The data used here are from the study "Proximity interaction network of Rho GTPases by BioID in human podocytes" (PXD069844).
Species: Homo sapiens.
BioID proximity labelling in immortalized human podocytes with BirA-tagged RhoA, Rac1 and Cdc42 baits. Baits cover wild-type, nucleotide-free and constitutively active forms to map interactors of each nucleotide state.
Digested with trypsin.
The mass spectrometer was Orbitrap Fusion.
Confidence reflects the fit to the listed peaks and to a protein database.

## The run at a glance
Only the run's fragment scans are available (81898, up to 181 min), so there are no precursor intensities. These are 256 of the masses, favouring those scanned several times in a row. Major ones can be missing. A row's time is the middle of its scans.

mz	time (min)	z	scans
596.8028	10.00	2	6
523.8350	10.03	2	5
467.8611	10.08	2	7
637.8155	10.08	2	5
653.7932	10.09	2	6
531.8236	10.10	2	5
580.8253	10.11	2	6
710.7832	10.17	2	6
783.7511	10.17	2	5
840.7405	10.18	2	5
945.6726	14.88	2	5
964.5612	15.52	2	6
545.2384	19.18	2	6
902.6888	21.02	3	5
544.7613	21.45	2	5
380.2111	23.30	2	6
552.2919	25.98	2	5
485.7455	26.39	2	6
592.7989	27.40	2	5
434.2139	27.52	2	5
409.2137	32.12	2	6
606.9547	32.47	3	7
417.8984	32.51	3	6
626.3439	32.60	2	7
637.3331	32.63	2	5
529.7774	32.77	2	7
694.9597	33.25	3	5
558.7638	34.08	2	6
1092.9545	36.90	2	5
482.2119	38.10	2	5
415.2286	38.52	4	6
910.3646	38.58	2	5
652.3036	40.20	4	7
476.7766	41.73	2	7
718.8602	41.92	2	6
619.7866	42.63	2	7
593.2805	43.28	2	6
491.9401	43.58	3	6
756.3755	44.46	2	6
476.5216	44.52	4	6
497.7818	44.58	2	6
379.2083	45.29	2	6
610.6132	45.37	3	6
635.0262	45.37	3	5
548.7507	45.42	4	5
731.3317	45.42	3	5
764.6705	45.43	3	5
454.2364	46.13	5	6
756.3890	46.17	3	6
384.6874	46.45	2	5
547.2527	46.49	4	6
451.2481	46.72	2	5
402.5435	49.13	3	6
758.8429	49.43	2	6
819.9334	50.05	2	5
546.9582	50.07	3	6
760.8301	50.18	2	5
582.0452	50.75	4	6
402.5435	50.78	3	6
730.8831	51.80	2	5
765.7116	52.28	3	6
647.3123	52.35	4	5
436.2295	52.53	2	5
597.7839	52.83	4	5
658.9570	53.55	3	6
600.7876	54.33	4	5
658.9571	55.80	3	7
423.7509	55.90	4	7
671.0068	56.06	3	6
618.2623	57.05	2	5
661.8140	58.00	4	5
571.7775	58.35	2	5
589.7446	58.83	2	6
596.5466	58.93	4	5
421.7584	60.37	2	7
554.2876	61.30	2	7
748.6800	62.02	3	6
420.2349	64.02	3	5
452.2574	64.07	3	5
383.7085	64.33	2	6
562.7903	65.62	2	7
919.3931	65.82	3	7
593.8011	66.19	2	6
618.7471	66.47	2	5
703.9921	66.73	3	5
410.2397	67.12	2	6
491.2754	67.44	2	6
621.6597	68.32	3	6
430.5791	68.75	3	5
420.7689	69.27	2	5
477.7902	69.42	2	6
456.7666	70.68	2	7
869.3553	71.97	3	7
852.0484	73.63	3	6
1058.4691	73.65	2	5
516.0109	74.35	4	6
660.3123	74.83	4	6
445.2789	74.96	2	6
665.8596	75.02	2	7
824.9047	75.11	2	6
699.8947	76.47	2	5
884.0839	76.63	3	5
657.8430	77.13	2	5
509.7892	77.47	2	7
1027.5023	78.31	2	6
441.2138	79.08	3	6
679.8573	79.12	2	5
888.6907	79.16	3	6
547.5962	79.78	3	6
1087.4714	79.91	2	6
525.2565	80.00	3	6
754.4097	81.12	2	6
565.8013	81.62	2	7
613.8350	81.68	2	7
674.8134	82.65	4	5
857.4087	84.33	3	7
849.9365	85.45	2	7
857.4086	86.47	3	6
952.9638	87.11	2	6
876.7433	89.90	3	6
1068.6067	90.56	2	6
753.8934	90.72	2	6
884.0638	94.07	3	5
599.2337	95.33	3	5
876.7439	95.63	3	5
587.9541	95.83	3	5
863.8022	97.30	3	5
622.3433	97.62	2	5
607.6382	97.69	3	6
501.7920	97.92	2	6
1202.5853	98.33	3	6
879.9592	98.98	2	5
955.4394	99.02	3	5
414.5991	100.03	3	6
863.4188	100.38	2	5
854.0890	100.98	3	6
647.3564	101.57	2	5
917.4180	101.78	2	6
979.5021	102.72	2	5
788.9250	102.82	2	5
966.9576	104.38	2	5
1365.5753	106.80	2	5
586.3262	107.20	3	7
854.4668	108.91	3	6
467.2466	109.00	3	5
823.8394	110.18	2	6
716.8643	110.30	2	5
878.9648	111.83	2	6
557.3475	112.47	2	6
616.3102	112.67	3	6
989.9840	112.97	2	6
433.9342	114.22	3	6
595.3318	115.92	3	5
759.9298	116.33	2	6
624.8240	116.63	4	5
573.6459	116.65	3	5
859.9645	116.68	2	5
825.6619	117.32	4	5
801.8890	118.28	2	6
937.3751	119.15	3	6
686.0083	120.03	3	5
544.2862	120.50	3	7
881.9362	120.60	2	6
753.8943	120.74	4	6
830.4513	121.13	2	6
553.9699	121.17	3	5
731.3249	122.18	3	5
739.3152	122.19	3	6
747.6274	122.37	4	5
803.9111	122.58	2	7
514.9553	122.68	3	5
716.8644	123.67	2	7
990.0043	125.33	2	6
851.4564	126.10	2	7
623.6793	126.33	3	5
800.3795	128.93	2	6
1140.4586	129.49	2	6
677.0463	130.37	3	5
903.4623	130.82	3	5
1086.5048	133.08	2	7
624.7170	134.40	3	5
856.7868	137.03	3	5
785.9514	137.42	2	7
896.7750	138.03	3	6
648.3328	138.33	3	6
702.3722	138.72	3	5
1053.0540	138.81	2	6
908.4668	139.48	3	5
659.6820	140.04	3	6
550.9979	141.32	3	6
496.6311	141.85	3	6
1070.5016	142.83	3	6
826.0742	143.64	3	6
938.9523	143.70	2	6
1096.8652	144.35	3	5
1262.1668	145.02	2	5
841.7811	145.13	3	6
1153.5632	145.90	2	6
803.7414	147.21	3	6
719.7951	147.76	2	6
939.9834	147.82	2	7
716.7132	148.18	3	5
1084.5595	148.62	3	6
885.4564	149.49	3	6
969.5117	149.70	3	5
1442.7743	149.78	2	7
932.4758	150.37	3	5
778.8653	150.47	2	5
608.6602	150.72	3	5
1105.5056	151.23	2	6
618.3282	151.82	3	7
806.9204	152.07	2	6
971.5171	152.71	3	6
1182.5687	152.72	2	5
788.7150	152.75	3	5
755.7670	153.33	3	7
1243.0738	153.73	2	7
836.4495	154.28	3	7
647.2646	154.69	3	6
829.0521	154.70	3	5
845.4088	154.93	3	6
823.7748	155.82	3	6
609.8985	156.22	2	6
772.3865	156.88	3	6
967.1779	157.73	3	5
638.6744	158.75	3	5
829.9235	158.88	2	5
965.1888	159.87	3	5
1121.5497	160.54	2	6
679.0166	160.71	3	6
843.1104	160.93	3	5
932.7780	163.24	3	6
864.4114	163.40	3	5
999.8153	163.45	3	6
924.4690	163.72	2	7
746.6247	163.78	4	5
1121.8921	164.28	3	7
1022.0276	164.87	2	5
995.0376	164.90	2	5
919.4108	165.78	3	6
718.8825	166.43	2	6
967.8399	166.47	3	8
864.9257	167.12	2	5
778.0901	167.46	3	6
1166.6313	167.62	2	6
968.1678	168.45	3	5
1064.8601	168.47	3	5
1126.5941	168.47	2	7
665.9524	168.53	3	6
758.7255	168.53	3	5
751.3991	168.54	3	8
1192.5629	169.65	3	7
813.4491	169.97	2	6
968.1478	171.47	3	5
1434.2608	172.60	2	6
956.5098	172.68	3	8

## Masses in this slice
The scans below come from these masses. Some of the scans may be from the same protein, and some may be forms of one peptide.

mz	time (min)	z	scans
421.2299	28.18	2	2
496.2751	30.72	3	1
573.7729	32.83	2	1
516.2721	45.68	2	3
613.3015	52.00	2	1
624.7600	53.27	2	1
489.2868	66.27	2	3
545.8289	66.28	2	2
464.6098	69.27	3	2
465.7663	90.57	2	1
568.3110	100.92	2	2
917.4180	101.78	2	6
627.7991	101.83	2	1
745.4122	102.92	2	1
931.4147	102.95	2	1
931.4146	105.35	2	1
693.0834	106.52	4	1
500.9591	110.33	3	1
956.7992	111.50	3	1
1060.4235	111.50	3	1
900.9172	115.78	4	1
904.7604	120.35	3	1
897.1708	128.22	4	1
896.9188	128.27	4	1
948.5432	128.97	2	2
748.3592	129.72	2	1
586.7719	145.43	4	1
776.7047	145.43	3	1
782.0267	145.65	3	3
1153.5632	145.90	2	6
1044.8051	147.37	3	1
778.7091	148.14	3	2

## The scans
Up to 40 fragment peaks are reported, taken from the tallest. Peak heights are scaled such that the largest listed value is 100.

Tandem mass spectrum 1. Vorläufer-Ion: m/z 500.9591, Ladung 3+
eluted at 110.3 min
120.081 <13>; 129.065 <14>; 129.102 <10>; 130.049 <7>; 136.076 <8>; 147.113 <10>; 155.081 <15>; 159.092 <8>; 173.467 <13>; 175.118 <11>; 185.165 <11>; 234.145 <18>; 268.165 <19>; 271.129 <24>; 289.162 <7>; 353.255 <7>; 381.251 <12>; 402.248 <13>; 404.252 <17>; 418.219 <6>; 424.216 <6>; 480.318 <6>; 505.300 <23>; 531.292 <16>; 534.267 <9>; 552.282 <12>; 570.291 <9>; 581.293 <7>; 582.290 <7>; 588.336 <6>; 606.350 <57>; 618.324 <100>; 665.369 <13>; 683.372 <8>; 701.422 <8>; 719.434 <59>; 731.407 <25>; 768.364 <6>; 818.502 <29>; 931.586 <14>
Proposed sequence: GASSPGILVLTTGLSK, 99%
From: Rho guanine nucleotide exchange factor 7 (ARHGEF7, Q14155)
Annotation:
129.07: b2
129.10: y1-18
147.11: y1
155.08: PG internal
234.15: y2
268.17: PGI internal
381.25: PGIL internal
404.25: y4
480.32: PGILV internal
505.30: y5
552.28: b7-18
570.29: b7
588.34: y6-18
606.35: y6
665.37: b8-18
683.37: b8
701.42: y7-18
719.43: y7
818.50: y8
931.59: y9

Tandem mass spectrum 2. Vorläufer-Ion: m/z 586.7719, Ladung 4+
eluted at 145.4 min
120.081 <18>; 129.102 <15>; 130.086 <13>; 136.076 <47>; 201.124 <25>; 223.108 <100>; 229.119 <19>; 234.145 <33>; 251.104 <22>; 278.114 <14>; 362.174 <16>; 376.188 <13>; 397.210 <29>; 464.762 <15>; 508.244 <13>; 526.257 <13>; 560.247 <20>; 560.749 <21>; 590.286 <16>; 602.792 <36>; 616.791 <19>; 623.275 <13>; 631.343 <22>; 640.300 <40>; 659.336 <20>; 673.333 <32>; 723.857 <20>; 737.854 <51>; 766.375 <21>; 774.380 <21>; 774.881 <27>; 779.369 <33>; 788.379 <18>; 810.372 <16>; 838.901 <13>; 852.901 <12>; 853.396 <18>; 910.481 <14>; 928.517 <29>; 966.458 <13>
Proposed sequence: SYYNVVLQNILETENEYSK with a calcium ion in place of two protons (+37.947 Da) (unlocalised), 40%
From: Rho guanine nucleotide exchange factor 7 (ARHGEF7, Q14155), if the peptide is right
Annotation:
129.10: y1-18
130.09: y1-17
136.08: immonium Y
223.11: a2
234.15: y2
251.10: b2
397.21: y3
508.24: y4-18
526.26: y4
623.28: y5-17
640.30: y5

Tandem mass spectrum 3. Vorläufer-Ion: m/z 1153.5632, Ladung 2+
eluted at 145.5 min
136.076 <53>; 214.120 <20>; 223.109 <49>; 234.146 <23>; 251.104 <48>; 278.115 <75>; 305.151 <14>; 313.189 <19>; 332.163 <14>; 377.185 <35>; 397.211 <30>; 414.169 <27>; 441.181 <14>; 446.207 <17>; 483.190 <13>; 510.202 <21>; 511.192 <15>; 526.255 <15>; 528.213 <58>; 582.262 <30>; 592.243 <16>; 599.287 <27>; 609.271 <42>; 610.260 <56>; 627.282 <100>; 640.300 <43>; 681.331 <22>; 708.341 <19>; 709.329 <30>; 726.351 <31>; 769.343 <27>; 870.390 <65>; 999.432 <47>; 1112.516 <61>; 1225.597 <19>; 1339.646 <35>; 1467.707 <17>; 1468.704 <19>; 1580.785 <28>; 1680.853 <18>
Proposed sequence: SYYNVVLQNILETENEYSK, 99%
From: Rho guanine nucleotide exchange factor 7 (ARHGEF7, Q14155)
Annotation:
136.08: immonium Y
214.12: NV internal
223.11: a2
234.15: y2
251.10: b2
278.12: YN internal
313.19: NVV internal
377.19: YNV internal
397.21: y3
414.17: b3
441.18: YYN internal
510.20: b4-18
526.26: y4
528.21: b4
599.29: a5
609.27: b5-18
610.26: b5-17
627.28: b5
640.30: y5
708.34: b6-18
709.33: b6-17
726.35: b6
769.34: y6
870.39: y7
999.43: y8
1112.52: y9
1225.60: y10
1339.65: y11
1467.71: y12
1468.70: y12 iso1
1580.79: y13

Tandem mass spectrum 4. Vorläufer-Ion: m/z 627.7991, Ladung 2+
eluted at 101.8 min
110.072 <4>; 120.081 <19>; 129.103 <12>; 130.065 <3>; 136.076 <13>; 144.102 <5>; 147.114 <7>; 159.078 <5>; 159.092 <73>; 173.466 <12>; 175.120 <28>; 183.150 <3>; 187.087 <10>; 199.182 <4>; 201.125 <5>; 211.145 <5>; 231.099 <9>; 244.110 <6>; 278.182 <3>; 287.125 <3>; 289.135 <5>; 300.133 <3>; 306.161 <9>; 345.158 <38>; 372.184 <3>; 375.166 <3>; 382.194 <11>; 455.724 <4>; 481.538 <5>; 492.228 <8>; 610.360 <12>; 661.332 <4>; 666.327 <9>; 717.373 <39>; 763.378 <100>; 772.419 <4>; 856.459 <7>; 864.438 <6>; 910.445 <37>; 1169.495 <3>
Proposed sequence: TGWFPS[Formyl]NYVR, 85%
From: Rho guanine nucleotide exchange factor 7 (ARHGEF7, Q14155) (or a close relative)
Annotation:
120.08: immonium F
136.08: immonium Y
159.08: b2
159.09: immonium W
175.12: y1
244.11: GW internal
345.16: b3
382.19: y6^2+
455.72: y7^2+
492.23: b4
666.33: y5
763.38: y6
910.45: y7

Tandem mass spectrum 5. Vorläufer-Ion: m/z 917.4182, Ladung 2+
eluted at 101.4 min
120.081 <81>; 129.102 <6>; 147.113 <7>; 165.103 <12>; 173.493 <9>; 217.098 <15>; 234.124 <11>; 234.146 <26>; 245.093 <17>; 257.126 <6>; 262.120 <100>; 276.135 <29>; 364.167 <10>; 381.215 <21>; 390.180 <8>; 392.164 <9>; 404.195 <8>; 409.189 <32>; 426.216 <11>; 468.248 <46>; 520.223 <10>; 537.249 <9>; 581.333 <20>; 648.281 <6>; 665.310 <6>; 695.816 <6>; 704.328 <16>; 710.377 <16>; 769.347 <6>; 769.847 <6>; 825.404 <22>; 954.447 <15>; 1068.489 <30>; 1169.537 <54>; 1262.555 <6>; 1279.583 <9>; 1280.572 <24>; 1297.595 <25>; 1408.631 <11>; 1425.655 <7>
Proposed sequence: FNFQQTNEDELSFSK, 99%
From: Rho guanine nucleotide exchange factor 7 (ARHGEF7, Q14155)
Annotation:
120.08: immonium F
129.10: y1-18
147.11: y1
234.12: a2
234.15: y2
245.09: b2-17
257.13: QQ internal
262.12: b2
276.14: FQ internal
381.22: y3
390.18: NFQ internal
392.16: b3-17
404.20: FQQ internal
409.19: b3
468.25: y4
520.22: b4-17
537.25: b4
581.33: y5
648.28: b5-17
665.31: b5
704.33: y12-18^2+
710.38: y6
825.40: y7
954.45: y8
1068.49: y9
1169.54: y10
1279.58: y11-18
1280.57: y11-17
1297.60: y11
1408.63: y12-17
1425.66: y12

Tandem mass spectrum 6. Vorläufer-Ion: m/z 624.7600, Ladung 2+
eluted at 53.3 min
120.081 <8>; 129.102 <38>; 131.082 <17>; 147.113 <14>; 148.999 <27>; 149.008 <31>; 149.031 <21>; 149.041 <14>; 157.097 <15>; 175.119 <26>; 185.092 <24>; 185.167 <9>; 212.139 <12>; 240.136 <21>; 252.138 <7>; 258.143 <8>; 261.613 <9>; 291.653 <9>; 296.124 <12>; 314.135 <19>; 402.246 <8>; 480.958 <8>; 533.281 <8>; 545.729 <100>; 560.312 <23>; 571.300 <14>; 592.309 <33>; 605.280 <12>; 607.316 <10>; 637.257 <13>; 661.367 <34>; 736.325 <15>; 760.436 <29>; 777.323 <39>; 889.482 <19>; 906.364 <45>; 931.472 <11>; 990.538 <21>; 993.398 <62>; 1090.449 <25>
Proposed sequence: SAPSEGDEWDR, 99%
From: Cerebral cavernous malformations 2 protein (CCM2, Q9BSQ5)
Annotation:
131.08: a2
175.12: y1
296.12: PSE-18 internal
314.14: PSE internal
545.73: y9^2+
777.32: y6
906.36: y7
993.40: y8
1090.45: y9

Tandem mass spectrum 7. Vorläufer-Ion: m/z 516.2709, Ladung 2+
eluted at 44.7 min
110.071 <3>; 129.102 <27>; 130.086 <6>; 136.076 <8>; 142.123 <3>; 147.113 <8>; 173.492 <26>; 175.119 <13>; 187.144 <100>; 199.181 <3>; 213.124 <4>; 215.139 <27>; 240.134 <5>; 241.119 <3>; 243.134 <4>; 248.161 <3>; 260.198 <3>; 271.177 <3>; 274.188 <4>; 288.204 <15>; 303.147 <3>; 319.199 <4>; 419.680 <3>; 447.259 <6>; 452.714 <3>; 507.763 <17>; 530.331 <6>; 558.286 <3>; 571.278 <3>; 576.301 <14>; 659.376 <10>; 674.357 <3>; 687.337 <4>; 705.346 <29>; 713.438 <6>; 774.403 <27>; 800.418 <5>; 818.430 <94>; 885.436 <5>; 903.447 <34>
Proposed sequence: KEDELELR, 99%
From: E3 ubiquitin-protein ligase SH3RF1 (SH3RF1, Q7Z6J0)
Annotation:
175.12: y1
240.13: b2-18
241.12: b2-17
271.18: y2-17
288.20: y2
507.76: precursor-17^2+
530.33: y4
659.38: y5
774.40: y6
885.44: y7-18
903.45: y7

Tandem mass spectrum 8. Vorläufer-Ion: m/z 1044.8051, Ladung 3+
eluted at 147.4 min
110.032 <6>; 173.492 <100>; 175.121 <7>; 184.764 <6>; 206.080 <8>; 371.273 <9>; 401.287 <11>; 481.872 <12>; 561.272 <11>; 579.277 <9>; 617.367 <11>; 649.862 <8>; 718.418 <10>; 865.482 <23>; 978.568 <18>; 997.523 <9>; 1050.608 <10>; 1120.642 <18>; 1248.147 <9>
Proposed sequence: VYQTSPTDEDEEDEESSAAALFTSELLR, 90%
From: TRAF2 and NCK-interacting protein kinase (TNIK, Q9UKE5)
Annotation:
175.12: y1
401.29: y3
561.27: b5-18
579.28: b5
617.37: y5
718.42: y6
865.48: y7
978.57: y8
1120.64: y10

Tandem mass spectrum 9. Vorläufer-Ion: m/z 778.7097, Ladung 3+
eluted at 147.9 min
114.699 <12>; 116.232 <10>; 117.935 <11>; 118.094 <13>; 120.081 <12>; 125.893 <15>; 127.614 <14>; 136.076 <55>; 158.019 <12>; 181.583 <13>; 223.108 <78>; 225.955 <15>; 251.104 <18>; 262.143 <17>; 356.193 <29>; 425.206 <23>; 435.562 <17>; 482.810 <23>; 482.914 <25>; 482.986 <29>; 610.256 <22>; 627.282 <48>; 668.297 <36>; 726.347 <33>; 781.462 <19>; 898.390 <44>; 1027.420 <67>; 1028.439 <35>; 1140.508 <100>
Compared with scan 3, this peptide measures about 28.00 Da heavier. Shared peaks include that scan's b2, b5 and b6. Shifted by that mass: scan 3's y2 to 262.14, y3 to 425.21, y5 to 668.30, y7 to 898.39, y8 to 1027.42.
Proposed sequence: SYYNVVLQNILETENEYS[Formyl]K, 90%
From: Rho guanine nucleotide exchange factor 7 (ARHGEF7, Q14155)
Annotation:
136.08: immonium Y
223.11: a2
251.10: b2
262.14: y2
356.19: LQN internal
425.21: y3
610.26: b5-17
627.28: b5
668.30: y5
726.35: b6
898.39: y7
1027.42: y8
1140.51: y9

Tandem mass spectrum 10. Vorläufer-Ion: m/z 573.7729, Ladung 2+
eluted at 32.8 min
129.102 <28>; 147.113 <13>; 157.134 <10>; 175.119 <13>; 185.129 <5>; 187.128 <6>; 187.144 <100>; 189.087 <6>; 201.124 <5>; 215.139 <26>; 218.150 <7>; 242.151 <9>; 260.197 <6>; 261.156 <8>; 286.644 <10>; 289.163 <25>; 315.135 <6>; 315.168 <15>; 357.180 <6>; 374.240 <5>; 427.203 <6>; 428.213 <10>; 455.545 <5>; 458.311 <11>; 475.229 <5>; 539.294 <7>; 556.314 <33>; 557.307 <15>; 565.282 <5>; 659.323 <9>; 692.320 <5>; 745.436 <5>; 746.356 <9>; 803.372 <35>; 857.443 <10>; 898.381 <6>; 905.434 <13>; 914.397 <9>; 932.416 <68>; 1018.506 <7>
Proposed sequence: TIEGSSPADNR, 99%
From: Phosphatidylinositol-3,5-bisphosphate 3-phosphatase MTMR6 (MTMR6, Q9Y217)
Annotation:
175.12: y1
187.14: a2
215.14: b2
286.64: y5^2+
289.16: y2
475.23: y4
659.32: y6
746.36: y7
803.37: y8
914.40: y9-18
932.42: y9

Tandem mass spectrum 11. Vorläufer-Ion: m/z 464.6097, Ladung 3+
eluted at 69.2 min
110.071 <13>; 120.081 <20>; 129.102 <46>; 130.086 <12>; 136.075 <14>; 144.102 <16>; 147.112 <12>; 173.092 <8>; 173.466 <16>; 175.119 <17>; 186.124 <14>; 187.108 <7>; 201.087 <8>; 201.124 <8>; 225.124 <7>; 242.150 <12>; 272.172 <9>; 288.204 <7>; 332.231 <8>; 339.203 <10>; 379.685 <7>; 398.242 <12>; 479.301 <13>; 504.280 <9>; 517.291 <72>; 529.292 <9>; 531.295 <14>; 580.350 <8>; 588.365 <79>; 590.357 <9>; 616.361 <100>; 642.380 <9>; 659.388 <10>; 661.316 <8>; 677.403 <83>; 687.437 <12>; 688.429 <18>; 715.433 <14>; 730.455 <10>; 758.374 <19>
Proposed sequence: RFVNVVPTFGKK, 99%
From: Ubiquitin-like FUBI-ribosomal protein eS30 fusion protein (FAU, P62861)
Annotation:
120.08: immonium F
129.10: y1-18
130.09: y1-17
147.11: y1
186.12: GK internal
332.23: y3
339.20: y6^2+
479.30: y4
517.29: b4
531.30: PTFGK internal
580.35: y5
588.37: a5
616.36: b5
659.39: y6-18
677.40: y6
687.44: a6
715.43: b6

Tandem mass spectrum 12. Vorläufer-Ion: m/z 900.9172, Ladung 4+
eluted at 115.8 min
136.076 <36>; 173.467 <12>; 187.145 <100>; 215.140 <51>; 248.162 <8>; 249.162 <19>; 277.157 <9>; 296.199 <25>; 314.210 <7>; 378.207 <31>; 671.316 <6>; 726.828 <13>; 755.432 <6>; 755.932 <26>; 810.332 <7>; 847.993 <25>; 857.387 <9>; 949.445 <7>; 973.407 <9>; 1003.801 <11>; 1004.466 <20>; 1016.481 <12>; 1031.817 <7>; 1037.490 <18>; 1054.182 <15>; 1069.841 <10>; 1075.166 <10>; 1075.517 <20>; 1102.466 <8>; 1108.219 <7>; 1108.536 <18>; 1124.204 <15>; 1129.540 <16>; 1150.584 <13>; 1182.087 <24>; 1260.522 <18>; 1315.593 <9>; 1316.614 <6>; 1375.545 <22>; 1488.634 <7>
Proposed sequence: TLYLTYC[Carboxymethyl]ANHPSAVNVLTEHSEELGEFM[Oxidation]ETK, 60%
From: Rho guanine nucleotide exchange factor 7 (ARHGEF7, Q14155), if the peptide is right
Annotation:
136.08: immonium Y
187.15: a2
215.14: b2
248.16: y2
296.20: VLT-18 internal
314.21: VLT internal
378.21: b3
671.32: y5
726.83: y12^2+
857.39: y7
949.45: y25^3+
1003.80: y26^3+
1037.49: y27^3+
1075.17: y28^3+
1075.52: b28^3+
1129.54: y29^3+
1182.09: y21^2+
1315.59: y11

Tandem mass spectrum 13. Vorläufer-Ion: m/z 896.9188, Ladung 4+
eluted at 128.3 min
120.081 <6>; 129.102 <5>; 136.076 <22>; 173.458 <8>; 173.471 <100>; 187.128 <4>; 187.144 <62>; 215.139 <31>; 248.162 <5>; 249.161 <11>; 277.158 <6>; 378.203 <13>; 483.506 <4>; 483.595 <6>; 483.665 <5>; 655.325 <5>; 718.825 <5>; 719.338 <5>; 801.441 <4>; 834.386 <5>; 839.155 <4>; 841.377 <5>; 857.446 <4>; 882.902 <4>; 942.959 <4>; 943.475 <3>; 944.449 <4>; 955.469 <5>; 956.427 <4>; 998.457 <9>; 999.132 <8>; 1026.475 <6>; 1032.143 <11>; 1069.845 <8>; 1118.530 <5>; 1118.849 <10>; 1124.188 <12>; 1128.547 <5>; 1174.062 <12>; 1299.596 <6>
Proposed sequence: TLYLTYC[Carboxymethyl]ANHPSAVNVLTEHSEELGEFMETK, 90%
From: Rho guanine nucleotide exchange factor 7 (ARHGEF7, Q14155)
Annotation:
120.08: immonium F
129.10: y1-18
136.08: immonium Y
187.14: a2
215.14: b2
248.16: y2
249.16: LY-28 internal
277.16: LY internal
378.20: b3
655.33: y5
718.83: y12^2+
841.38: y7
998.46: y26^3+
1026.48: b27^3+
1032.14: y27^3+
1069.85: y28^3+
1124.19: y29^3+
1174.06: y21^2+
1299.60: y11

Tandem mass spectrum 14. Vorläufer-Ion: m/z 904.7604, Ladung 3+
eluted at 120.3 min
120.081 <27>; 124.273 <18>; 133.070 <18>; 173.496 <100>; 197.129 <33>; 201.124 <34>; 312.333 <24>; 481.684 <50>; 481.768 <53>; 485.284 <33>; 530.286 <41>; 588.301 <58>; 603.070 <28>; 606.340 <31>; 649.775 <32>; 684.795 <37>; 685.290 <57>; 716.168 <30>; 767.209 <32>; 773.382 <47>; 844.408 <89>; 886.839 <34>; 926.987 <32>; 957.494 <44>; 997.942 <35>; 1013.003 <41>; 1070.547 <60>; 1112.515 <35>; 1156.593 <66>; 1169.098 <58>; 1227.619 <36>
Proposed sequence: AGSC[Carboxymethyl]PVDGDGPVTTAVAGAALAQDAFHR, 90%
From: E3 ubiquitin-protein ligase SH3RF1 (SH3RF1, Q7Z6J0)
Annotation:
120.08: immonium F
530.29: y4
773.38: y6
844.41: y7
926.99: y19^2+
957.49: y8
1013.00: y21^2+
1156.59: y11
1227.62: y12

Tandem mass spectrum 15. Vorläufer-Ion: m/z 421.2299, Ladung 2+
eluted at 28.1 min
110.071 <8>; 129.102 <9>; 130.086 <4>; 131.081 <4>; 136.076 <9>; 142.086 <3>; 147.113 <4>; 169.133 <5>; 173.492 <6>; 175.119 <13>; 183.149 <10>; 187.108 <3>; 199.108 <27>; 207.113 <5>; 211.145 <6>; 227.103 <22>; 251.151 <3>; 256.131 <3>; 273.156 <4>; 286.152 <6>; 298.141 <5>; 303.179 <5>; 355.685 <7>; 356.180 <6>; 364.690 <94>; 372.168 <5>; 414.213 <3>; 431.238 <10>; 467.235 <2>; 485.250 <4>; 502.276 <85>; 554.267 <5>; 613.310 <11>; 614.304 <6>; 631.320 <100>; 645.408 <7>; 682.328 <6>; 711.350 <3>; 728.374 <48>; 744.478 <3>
Proposed sequence: LPEAQQR, 99%
From: Rho guanine nucleotide exchange factor 7 (ARHGEF7, Q14155)
Annotation:
175.12: y1
183.15: a2
199.11: PE-28 internal
211.15: b2
227.10: PE internal
286.15: y2-17
298.14: PEA internal
303.18: y2
355.69: y6-18^2+
356.18: y6-17^2+
364.69: y6^2+
414.21: y3-17
431.24: y3
485.25: y4-17
502.28: y4
613.31: y5-18
631.32: y5
711.35: y6-17
728.37: y6

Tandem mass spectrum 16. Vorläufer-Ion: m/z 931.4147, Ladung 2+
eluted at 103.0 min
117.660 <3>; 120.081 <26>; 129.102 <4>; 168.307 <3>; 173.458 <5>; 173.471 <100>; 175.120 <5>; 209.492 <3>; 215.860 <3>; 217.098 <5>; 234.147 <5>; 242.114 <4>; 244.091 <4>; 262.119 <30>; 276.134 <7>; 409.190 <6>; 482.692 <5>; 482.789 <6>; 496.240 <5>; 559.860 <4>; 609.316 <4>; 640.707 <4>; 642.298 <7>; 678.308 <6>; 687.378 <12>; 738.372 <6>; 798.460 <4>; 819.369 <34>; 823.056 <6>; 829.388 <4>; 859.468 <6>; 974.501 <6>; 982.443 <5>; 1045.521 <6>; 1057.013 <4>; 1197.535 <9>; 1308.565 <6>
Compared with scan 5, this peptide measures about 27.99 Da heavier. The peaks in common include scan 5's b2, b3 and y2. Shifted by that mass: scan 5's y4 to 496.24, y6 to 738.37, y8 to 982.44, y10 to 1197.54.
Proposed sequence: FNFQQTNEDELS[Formyl]FSK, 85%
From: Rho guanine nucleotide exchange factor 7 (ARHGEF7, Q14155)
Annotation:
120.08: immonium F
129.10: y1-18
234.15: y2
262.12: b2
409.19: b3
496.24: y4
738.37: y6
982.44: y8
1197.54: y10
1308.57: y11-17

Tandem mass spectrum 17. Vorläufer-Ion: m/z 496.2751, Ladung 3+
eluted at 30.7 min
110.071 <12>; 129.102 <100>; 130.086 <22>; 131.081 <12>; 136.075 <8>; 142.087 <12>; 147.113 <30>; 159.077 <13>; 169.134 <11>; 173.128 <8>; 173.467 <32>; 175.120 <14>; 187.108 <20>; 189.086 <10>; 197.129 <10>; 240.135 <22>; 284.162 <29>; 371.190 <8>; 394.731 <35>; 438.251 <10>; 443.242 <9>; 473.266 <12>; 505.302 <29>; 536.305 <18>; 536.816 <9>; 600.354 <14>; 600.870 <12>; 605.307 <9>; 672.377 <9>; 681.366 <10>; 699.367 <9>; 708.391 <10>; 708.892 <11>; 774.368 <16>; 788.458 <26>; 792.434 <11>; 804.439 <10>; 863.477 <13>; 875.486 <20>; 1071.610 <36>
Proposed sequence: ASEKPVSPK[Carboxymethyl]SGTLK, 75%
From: Rho guanine nucleotide exchange factor 7 (ARHGEF7, Q14155), if the peptide is right
Annotation:
129.10: y1-18
130.09: y1-17
131.08: a2
147.11: y1
159.08: b2
169.13: PV-28 internal
187.11: VS internal
197.13: PV internal
284.16: PK[Carboxymethyl] internal
394.73: y7^2+
438.25: y8^2+
505.30: y5
536.31: y10^2+
600.35: y11^2+
605.31: b12-18^2+
681.37: b7-18
699.37: b7
708.39: y13^2+
708.89: y13^2+ iso1
788.46: y7
875.49: y8
1071.61: y10

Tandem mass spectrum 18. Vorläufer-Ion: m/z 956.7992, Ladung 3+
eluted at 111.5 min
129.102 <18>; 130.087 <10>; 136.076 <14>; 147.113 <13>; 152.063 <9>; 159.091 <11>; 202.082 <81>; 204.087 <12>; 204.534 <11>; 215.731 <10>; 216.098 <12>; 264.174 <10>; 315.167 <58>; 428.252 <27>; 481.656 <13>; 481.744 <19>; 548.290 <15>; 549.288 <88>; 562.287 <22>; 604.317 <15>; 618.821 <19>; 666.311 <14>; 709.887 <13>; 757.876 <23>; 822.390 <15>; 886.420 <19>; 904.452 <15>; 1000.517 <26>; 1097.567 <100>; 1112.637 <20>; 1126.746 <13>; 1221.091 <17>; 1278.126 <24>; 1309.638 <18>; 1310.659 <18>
Proposed sequence: SNILWDKEHIYDEQPPNVEEWVK, 90%
From: Occludin (OCLN, Q16625)
Annotation:
129.10: y1-18
130.09: y1-17
136.08: immonium Y
147.11: y1
159.09: immonium W
202.08: b2
315.17: b3
428.25: b4
549.29: y9^2+
562.29: b9^2+
604.32: y10-18^2+
618.82: b10^2+
666.31: PPNVEE internal
757.88: b12^2+
822.39: b13^2+
886.42: b14^2+
1000.52: y8
1097.57: y9
1221.09: y19^2+

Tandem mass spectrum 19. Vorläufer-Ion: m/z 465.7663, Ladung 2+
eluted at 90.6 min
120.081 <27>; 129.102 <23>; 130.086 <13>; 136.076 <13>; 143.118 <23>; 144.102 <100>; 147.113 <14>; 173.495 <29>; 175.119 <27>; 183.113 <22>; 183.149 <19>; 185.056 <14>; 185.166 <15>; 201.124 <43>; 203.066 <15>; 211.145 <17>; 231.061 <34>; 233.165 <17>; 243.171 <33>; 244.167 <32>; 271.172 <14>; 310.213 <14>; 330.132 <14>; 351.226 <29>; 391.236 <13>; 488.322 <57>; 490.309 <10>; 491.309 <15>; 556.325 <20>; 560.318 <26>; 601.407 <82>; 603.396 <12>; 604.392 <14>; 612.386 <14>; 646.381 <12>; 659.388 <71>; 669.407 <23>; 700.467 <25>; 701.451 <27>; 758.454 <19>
Proposed sequence: DDVLTVIR, 99%
From: E3 ubiquitin-protein ligase SH3RF1 (SH3RF1, Q7Z6J0)
Annotation:
175.12: y1
203.07: a2
231.06: b2
271.17: y2-17
330.13: b3
488.32: y4
601.41: y5
700.47: y6

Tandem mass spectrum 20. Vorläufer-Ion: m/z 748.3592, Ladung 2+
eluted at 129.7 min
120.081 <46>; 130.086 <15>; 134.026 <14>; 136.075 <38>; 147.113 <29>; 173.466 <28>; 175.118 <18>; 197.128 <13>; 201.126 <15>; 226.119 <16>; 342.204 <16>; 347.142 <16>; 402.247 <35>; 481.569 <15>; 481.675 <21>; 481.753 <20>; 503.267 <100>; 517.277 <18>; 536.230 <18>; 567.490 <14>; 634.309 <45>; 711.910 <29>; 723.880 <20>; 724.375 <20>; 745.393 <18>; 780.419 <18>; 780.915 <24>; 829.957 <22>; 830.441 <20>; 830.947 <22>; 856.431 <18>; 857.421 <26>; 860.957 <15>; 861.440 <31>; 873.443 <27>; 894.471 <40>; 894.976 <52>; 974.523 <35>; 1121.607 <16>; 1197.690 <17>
Proposed sequence: VGGC[Carboxymethyl]FLNLMPQMK, 90%
From: Rho guanine nucleotide exchange factor 7 (ARHGEF7, Q14155)
Annotation:
120.08: immonium F
130.09: y1-17
147.11: y1
503.27: y4
634.31: y5
861.44: y7
974.52: y8

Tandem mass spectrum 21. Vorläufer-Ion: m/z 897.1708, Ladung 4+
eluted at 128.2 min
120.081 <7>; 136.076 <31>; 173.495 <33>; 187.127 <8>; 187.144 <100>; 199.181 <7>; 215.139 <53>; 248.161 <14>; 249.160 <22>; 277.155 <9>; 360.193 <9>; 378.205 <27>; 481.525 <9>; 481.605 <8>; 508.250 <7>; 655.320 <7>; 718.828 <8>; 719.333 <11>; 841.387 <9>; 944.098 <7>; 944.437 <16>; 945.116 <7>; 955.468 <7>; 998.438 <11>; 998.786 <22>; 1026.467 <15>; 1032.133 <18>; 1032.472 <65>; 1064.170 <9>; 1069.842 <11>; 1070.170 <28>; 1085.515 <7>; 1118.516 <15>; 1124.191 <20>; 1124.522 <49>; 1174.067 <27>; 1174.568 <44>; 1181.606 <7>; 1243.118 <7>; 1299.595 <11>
Proposed sequence: TLYLTYC[Carboxymethyl]ANHPSAVNVLTEHSEELGEFMETK isolated at M+1, 90%
From: Rho guanine nucleotide exchange factor 7 (ARHGEF7, Q14155)
Annotation:
120.08: immonium F
136.08: immonium Y
187.14: a2
215.14: b2
248.16: y2
249.16: LY-28 internal
277.16: LY internal
360.19: b3-18
378.21: b3
508.25: y4
655.32: y5
718.83: y12^2+
719.33: y12^2+ iso1
841.39: y7
944.10: y25^3+
944.44: y25^3+ iso1
998.44: y26^3+
1026.47: b27^3+
1032.13: y27^3+
1032.47: y27^3+ iso1
1069.84: y28^3+
1070.17: b28^3+
1124.19: y29^3+
1124.52: y29^3+ iso1
1174.07: y21^2+
1174.57: y21^2+ iso1
1299.60: y11

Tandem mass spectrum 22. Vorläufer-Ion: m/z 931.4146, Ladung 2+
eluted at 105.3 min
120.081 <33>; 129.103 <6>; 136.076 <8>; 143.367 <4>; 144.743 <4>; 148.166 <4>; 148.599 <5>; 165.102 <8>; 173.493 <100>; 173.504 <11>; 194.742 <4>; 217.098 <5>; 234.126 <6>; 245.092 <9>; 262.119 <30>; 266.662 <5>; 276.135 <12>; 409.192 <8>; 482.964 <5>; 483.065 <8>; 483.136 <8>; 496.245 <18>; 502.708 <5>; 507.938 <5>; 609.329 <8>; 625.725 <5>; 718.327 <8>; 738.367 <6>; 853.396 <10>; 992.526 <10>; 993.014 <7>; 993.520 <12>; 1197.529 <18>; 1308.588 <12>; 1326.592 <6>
Proposed sequence: FNFQQTNEDELS[Formyl]FSK, 45%; FNFQQTNEDELSFS[Formyl]K, 45%
The peaks do not settle the modification site.
From: Rho guanine nucleotide exchange factor 7 (ARHGEF7, Q14155)
Annotation for the first candidate:
120.08: immonium F
129.10: y1-18
234.13: a2
245.09: b2-17
262.12: b2
409.19: b3
496.25: y4
609.33: y5
718.33: y12-18^2+
738.37: y6
853.40: y7
1197.53: y10

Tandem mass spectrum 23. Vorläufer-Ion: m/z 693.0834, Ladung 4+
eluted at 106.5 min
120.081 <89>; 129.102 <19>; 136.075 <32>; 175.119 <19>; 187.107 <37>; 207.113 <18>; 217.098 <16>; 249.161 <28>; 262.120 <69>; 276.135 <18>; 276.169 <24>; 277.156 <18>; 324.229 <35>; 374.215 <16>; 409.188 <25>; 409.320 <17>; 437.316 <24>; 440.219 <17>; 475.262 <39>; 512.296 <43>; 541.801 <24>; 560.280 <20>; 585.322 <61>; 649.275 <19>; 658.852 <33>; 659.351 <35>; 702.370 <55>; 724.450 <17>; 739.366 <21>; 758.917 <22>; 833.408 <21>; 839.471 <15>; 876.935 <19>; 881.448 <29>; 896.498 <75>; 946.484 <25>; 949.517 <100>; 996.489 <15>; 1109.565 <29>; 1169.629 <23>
Compared with scan 5, the neutral mass is about 935.48 Da heavier. Shared peaks include that scan's b2 and b3. Shifted by that mass: scan 5's y2 to 1169.63 (y10 here).
Proposed sequence: FNFQQTNEDELSFSK[Carboxymethyl]GDVIHVTR, 75%
From: Rho guanine nucleotide exchange factor 7 (ARHGEF7, Q14155), if the peptide is right
Annotation:
120.08: immonium F
175.12: y1
262.12: b2
276.14: FQ internal
276.17: y2
409.19: b3
512.30: y4
541.80: y9^2+
585.32: y10^2+
658.85: y11^2+
659.35: y11^2+ iso1
702.37: y12^2+
724.45: y6
758.92: y13^2+
839.47: y7
896.50: y8
1169.63: y10

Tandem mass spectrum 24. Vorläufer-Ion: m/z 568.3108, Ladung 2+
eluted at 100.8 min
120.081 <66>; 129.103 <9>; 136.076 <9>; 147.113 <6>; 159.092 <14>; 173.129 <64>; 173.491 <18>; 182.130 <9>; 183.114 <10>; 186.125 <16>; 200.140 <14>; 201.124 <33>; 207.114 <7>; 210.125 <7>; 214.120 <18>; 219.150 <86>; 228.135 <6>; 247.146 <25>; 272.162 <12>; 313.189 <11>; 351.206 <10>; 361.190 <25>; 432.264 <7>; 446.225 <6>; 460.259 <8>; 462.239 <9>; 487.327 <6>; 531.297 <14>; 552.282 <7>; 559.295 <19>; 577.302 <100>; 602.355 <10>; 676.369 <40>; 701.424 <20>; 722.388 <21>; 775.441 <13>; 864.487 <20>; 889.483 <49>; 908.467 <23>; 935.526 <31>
Proposed sequence: FVNVVPT[Formyl]FGK, 90%
From: Ubiquitin-like FUBI-ribosomal protein eS30 fusion protein (FAU, P62861)
Annotation:
120.08: immonium F
129.10: y1-18
147.11: y1
186.13: y2-18
214.12: VN internal
219.15: a2
247.15: b2
313.19: VNV internal
351.21: y3
361.19: b3
432.26: a4
460.26: b4
462.24: y4-18
559.30: y5-18
577.30: y5
676.37: y6
775.44: y7
889.48: y8

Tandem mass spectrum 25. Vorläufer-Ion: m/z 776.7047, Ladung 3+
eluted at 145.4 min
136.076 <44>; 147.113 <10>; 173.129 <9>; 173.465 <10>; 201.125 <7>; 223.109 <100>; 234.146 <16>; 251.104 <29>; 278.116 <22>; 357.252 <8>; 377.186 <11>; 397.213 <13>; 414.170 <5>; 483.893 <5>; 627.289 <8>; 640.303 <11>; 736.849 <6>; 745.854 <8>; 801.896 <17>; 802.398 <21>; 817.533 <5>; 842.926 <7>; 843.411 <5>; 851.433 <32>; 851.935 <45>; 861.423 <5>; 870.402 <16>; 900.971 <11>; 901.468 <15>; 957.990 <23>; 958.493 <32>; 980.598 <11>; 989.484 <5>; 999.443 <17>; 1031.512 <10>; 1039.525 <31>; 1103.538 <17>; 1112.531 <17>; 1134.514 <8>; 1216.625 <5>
Proposed sequence: none found

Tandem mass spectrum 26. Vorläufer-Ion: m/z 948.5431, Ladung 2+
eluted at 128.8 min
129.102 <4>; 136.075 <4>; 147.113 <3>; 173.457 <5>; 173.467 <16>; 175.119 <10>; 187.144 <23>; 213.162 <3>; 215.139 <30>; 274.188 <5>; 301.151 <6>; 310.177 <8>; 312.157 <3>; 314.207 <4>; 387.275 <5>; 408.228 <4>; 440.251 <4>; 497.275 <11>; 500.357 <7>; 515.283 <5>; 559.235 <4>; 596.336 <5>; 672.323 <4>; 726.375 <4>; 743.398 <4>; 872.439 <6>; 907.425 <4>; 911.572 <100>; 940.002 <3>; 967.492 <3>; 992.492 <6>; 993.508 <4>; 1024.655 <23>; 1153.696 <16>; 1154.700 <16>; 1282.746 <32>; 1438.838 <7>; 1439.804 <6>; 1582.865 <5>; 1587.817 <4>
Proposed sequence: TLVGSGVEELPSNILLVR, 99%
From: E3 ubiquitin-protein ligase SH3RF1 (SH3RF1, Q7Z6J0)
Annotation:
175.12: y1
187.14: a2
213.16: LV internal
215.14: b2
274.19: y2
301.15: VGSG internal
314.21: b3
387.28: y3
440.25: b5-18
497.28: b6-18
500.36: y4
515.28: b6
596.34: b7-18
743.40: b8
872.44: b9
911.57: y8
967.49: b10-18
1024.66: y9
1153.70: y10
1154.70: y10 iso1
1282.75: y11
1438.84: y13
1582.87: y15

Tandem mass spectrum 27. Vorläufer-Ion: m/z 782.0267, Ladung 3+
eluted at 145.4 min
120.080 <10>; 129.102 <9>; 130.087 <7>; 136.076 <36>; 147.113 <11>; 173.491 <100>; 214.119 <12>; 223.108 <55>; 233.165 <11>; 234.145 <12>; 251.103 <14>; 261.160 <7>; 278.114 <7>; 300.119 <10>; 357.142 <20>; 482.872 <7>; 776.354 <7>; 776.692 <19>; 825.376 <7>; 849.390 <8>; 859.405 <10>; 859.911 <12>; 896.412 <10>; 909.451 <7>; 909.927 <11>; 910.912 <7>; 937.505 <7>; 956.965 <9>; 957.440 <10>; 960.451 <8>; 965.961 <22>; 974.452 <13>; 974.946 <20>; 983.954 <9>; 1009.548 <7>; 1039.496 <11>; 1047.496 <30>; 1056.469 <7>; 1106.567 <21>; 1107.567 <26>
Proposed sequence: SYYNVVLQNILETENEYSK, carrying a calcium ion in place of two protons (+37.947 Da) at an undetermined site, 35%
From: Rho guanine nucleotide exchange factor 7 (ARHGEF7, Q14155), if the peptide is right
Annotation:
129.10: y1-18
130.09: y1-17
136.08: immonium Y
147.11: y1
223.11: a2
234.15: y2
251.10: b2
776.35: precursor-17^3+
859.41: y14^2+
859.91: y14^2+ iso1
957.44: y16-17^2+
965.96: y16^2+
1047.50: y17^2+

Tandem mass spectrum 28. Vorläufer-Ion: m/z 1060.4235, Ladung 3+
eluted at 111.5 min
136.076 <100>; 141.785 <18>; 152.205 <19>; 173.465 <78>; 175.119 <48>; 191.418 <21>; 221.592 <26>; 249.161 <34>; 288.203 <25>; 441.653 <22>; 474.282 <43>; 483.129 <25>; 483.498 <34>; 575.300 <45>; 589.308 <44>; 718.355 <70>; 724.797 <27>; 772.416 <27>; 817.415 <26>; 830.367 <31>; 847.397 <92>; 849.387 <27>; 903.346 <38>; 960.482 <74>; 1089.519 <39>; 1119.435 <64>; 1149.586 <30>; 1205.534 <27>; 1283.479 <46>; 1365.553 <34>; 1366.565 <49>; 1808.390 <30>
Proposed sequence: TEQDHYETDYTTGGESC[Carboxymethyl]DELEEDWIR, 90%
From: Occludin (OCLN, Q16625)
Annotation:
136.08: immonium Y
175.12: y1
288.20: y2
474.28: y3
589.31: y4
718.36: y5
830.37: y6-17
847.40: y6
903.35: b7
960.48: y7
1089.52: y8
1365.55: y10
1366.57: y10 iso1

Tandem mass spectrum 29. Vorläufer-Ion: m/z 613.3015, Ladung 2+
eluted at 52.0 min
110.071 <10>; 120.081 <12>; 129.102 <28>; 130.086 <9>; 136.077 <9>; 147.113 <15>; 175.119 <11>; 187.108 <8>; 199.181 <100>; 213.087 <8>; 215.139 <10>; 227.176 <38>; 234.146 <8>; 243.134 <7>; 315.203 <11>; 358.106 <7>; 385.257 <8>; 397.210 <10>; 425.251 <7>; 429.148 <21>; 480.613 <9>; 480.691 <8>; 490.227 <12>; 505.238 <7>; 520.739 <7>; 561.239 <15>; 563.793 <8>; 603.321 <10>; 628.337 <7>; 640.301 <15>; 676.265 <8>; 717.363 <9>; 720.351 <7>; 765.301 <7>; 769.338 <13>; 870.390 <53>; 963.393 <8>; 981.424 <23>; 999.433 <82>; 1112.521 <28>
Relative to scan 3, this peptide measures about 1080.52 Da lighter. Recurring here: that scan's y2, y3, y5, y6, y7, y8 and y9.
Proposed sequence: ILETENEYSK, 99%
From: Rho guanine nucleotide exchange factor 7 (ARHGEF7, Q14155)
Annotation:
129.10: y1-18
130.09: y1-17
136.08: immonium Y
147.11: y1
199.18: a2
215.14: LE-28 internal
227.18: b2
234.15: y2
243.13: LE internal
397.21: y3
640.30: y5
769.34: y6
870.39: y7
981.42: y8-18
999.43: y8
1112.52: y9

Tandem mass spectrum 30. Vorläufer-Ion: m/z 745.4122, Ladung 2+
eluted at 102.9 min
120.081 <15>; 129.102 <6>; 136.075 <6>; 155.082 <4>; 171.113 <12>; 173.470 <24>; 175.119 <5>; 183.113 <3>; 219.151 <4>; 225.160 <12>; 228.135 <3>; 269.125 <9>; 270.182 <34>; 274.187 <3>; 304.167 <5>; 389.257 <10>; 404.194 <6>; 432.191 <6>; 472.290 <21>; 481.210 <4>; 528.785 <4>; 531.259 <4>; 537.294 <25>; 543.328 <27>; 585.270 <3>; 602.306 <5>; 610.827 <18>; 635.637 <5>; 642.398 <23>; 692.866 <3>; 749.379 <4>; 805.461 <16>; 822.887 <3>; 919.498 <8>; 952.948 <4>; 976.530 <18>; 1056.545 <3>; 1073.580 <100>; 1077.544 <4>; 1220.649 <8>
Proposed sequence: IGVFPGNYVAPVTR, 99%
From: E3 ubiquitin-protein ligase SH3RF1 (SH3RF1, Q7Z6J0)
Annotation:
120.08: immonium F
136.08: immonium Y
155.08: PG internal
171.11: b2
175.12: y1
269.13: PGN internal
270.18: b3
304.17: GVF internal
432.19: PGNY internal
472.29: y4
528.79: y10-17^2+
531.26: PGNYV internal
537.29: y10^2+
543.33: y5
610.83: y11^2+
642.40: y6
805.46: y7
919.50: y8
976.53: y9
1056.55: y10-17
1073.58: y10
1220.65: y11

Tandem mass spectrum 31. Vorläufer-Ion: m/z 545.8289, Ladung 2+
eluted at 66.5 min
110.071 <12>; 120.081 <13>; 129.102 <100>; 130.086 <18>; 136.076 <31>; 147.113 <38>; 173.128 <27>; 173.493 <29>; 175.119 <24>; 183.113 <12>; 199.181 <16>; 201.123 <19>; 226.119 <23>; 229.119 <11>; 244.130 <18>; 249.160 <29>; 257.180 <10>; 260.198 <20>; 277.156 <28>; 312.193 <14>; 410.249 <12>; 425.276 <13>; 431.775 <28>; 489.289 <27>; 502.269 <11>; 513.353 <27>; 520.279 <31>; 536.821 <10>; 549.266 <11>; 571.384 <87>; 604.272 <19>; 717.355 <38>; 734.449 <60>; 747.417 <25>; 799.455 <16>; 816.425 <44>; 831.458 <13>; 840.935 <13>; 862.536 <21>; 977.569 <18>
Proposed sequence: LDKYPTLLK, 99%
From: Rho guanine nucleotide exchange factor 7 (ARHGEF7, Q14155)
Annotation:
129.10: y1-18
130.09: y1-17
136.08: immonium Y
147.11: y1
201.12: a2
229.12: b2
244.13: DK internal
260.20: y2
312.19: PTL internal
425.28: PTLL internal
431.78: y7^2+
489.29: y8^2+
502.27: b4-18
520.28: b4
536.82: precursor-18^2+
571.38: y5
734.45: y6
831.46: b7
862.54: y7
977.57: y8

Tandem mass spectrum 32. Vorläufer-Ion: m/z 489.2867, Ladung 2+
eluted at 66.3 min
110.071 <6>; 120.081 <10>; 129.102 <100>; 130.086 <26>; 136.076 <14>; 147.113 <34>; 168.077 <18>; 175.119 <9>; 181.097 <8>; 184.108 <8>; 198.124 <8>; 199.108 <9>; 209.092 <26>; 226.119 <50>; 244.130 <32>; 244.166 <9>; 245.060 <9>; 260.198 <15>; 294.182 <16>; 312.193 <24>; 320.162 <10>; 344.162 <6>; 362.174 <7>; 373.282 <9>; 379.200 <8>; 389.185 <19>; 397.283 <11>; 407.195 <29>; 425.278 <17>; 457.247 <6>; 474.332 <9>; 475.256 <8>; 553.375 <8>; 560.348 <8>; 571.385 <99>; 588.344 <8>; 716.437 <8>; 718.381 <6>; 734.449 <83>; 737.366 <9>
Compared with scan 31, this peptide measures about 113.08 Da lighter. The peaks in common include that scan's y1, y2, y5 and y6. Moved by the same mass: that scan's b4 to 407.20 (b3 here), b7 to 718.38 (b6 here).
Proposed sequence: DKYPTLLK, 99%
From: Rho guanine nucleotide exchange factor 7 (ARHGEF7, Q14155)
Annotation:
129.10: y1-18
130.09: y1-17
136.08: immonium Y
147.11: y1
181.10: PT-18 internal
199.11: PT internal
226.12: b2-18
244.13: b2
260.20: y2
294.18: PTL-18 internal
312.19: PTL internal
344.16: YPT-18 internal
362.17: YPT internal
373.28: y3
379.20: a3
389.19: b3-18
407.20: b3
425.28: PTLL internal
474.33: y4
475.26: YPTL internal
553.38: y5-18
571.39: y5
716.44: y6-18
718.38: b6
734.45: y6

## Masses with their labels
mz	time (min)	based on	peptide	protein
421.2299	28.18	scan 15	LPEAQQR	ARHGEF7
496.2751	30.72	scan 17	ASEKPVSPK[Carboxymethyl]SGTLK (uncertain)	ARHGEF7, if the peptide is right
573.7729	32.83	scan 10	TIEGSSPADNR	MTMR6
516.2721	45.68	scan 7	KEDELELR	SH3RF1
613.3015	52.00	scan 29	ILETENEYSK	ARHGEF7
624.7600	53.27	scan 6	SAPSEGDEWDR	CCM2
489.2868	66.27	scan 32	DKYPTLLK	ARHGEF7
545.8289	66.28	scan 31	LDKYPTLLK	ARHGEF7
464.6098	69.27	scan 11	RFVNVVPTFGKK	FAU
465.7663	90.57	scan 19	DDVLTVIR	SH3RF1
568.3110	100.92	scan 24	FVNVVPT[Formyl]FGK	FAU
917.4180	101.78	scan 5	FNFQQTNEDELSFSK	ARHGEF7
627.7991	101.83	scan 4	TGWFPS[Formyl]NYVR	ARHGEF7 (or a close relative)
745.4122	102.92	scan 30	IGVFPGNYVAPVTR	SH3RF1
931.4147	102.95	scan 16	FNFQQTNEDELS[Formyl]FSK	ARHGEF7
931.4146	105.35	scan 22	FNFQQTNEDELS[Formyl]FSK (site uncertain)	ARHGEF7
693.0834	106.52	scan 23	FNFQQTNEDELSFSK[Carboxymethyl]GDVIHVTR (uncertain)	ARHGEF7, if the peptide is right
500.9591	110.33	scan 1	GASSPGILVLTTGLSK	ARHGEF7
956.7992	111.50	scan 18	SNILWDKEHIYDEQPPNVEEWVK	OCLN
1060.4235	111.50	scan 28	TEQDHYETDYTTGGESC[Carboxymethyl]DELEEDWIR	OCLN
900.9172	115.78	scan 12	TLYLTYC[Carboxymethyl]ANHPSAVNVLTEHSEELGEFM[Oxidation]ETK (uncertain)	ARHGEF7, if the peptide is right
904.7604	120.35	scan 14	AGSC[Carboxymethyl]PVDGDGPVTTAVAGAALAQDAFHR	SH3RF1
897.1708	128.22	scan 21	TLYLTYC[Carboxymethyl]ANHPSAVNVLTEHSEELGEFMETK isolated at M+1	ARHGEF7
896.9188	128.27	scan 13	TLYLTYC[Carboxymethyl]ANHPSAVNVLTEHSEELGEFMETK	ARHGEF7
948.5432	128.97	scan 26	TLVGSGVEELPSNILLVR	SH3RF1
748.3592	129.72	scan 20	VGGC[Carboxymethyl]FLNLMPQMK	ARHGEF7
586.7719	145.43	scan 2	SYYNVVLQNILETENEYSK and a calcium ion in place of two protons (+37.947 Da), position not fixed by the fragments (only a guess)	ARHGEF7, if the peptide is right
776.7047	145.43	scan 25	not assigned	-
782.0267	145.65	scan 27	SYYNVVLQNILETENEYSK plus a calcium ion in place of two protons (+37.947 Da), site not determined (only a guess)	ARHGEF7, if the peptide is right
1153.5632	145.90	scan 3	SYYNVVLQNILETENEYSK	ARHGEF7
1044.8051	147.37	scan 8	VYQTSPTDEDEEDEESSAAALFTSELLR	TNIK
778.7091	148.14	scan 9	SYYNVVLQNILETENEYS[Formyl]K	ARHGEF7

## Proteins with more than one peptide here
- Scans 1, 3, 4, 5, 9, 13, 15, 16, 20, 21, 22, 29, 31 and 32: 10 peptides of Rho guanine nucleotide exchange factor 7 (ARHGEF7, Q14155). These scans cover residues 193-207, 230-239, 270-288, 339-405 and 410-418 of its 803 residues. 1 of the peptides could also come from a close relative. Scans 2, 12, 17, 23 and 27 may belong here too.
- Scans 7, 14, 19, 26 and 30: 5 peptides of E3 ubiquitin-protein ligase SH3RF1 (SH3RF1, Q7Z6J0). These scans cover residues 54-71, 224-231, 460-467, 493-506 and 770-797 of its 888 residues.
- Scans 11 and 24: 2 peptides of Ubiquitin-like FUBI-ribosomal protein eS30 fusion protein (FAU, P62861). These scans cover residues 115-126 of its 133 residues.
- Scans 18 and 28: 2 peptides of Occludin (OCLN, Q16625). These scans cover residues 277-299 and 393-418 of its 522 residues.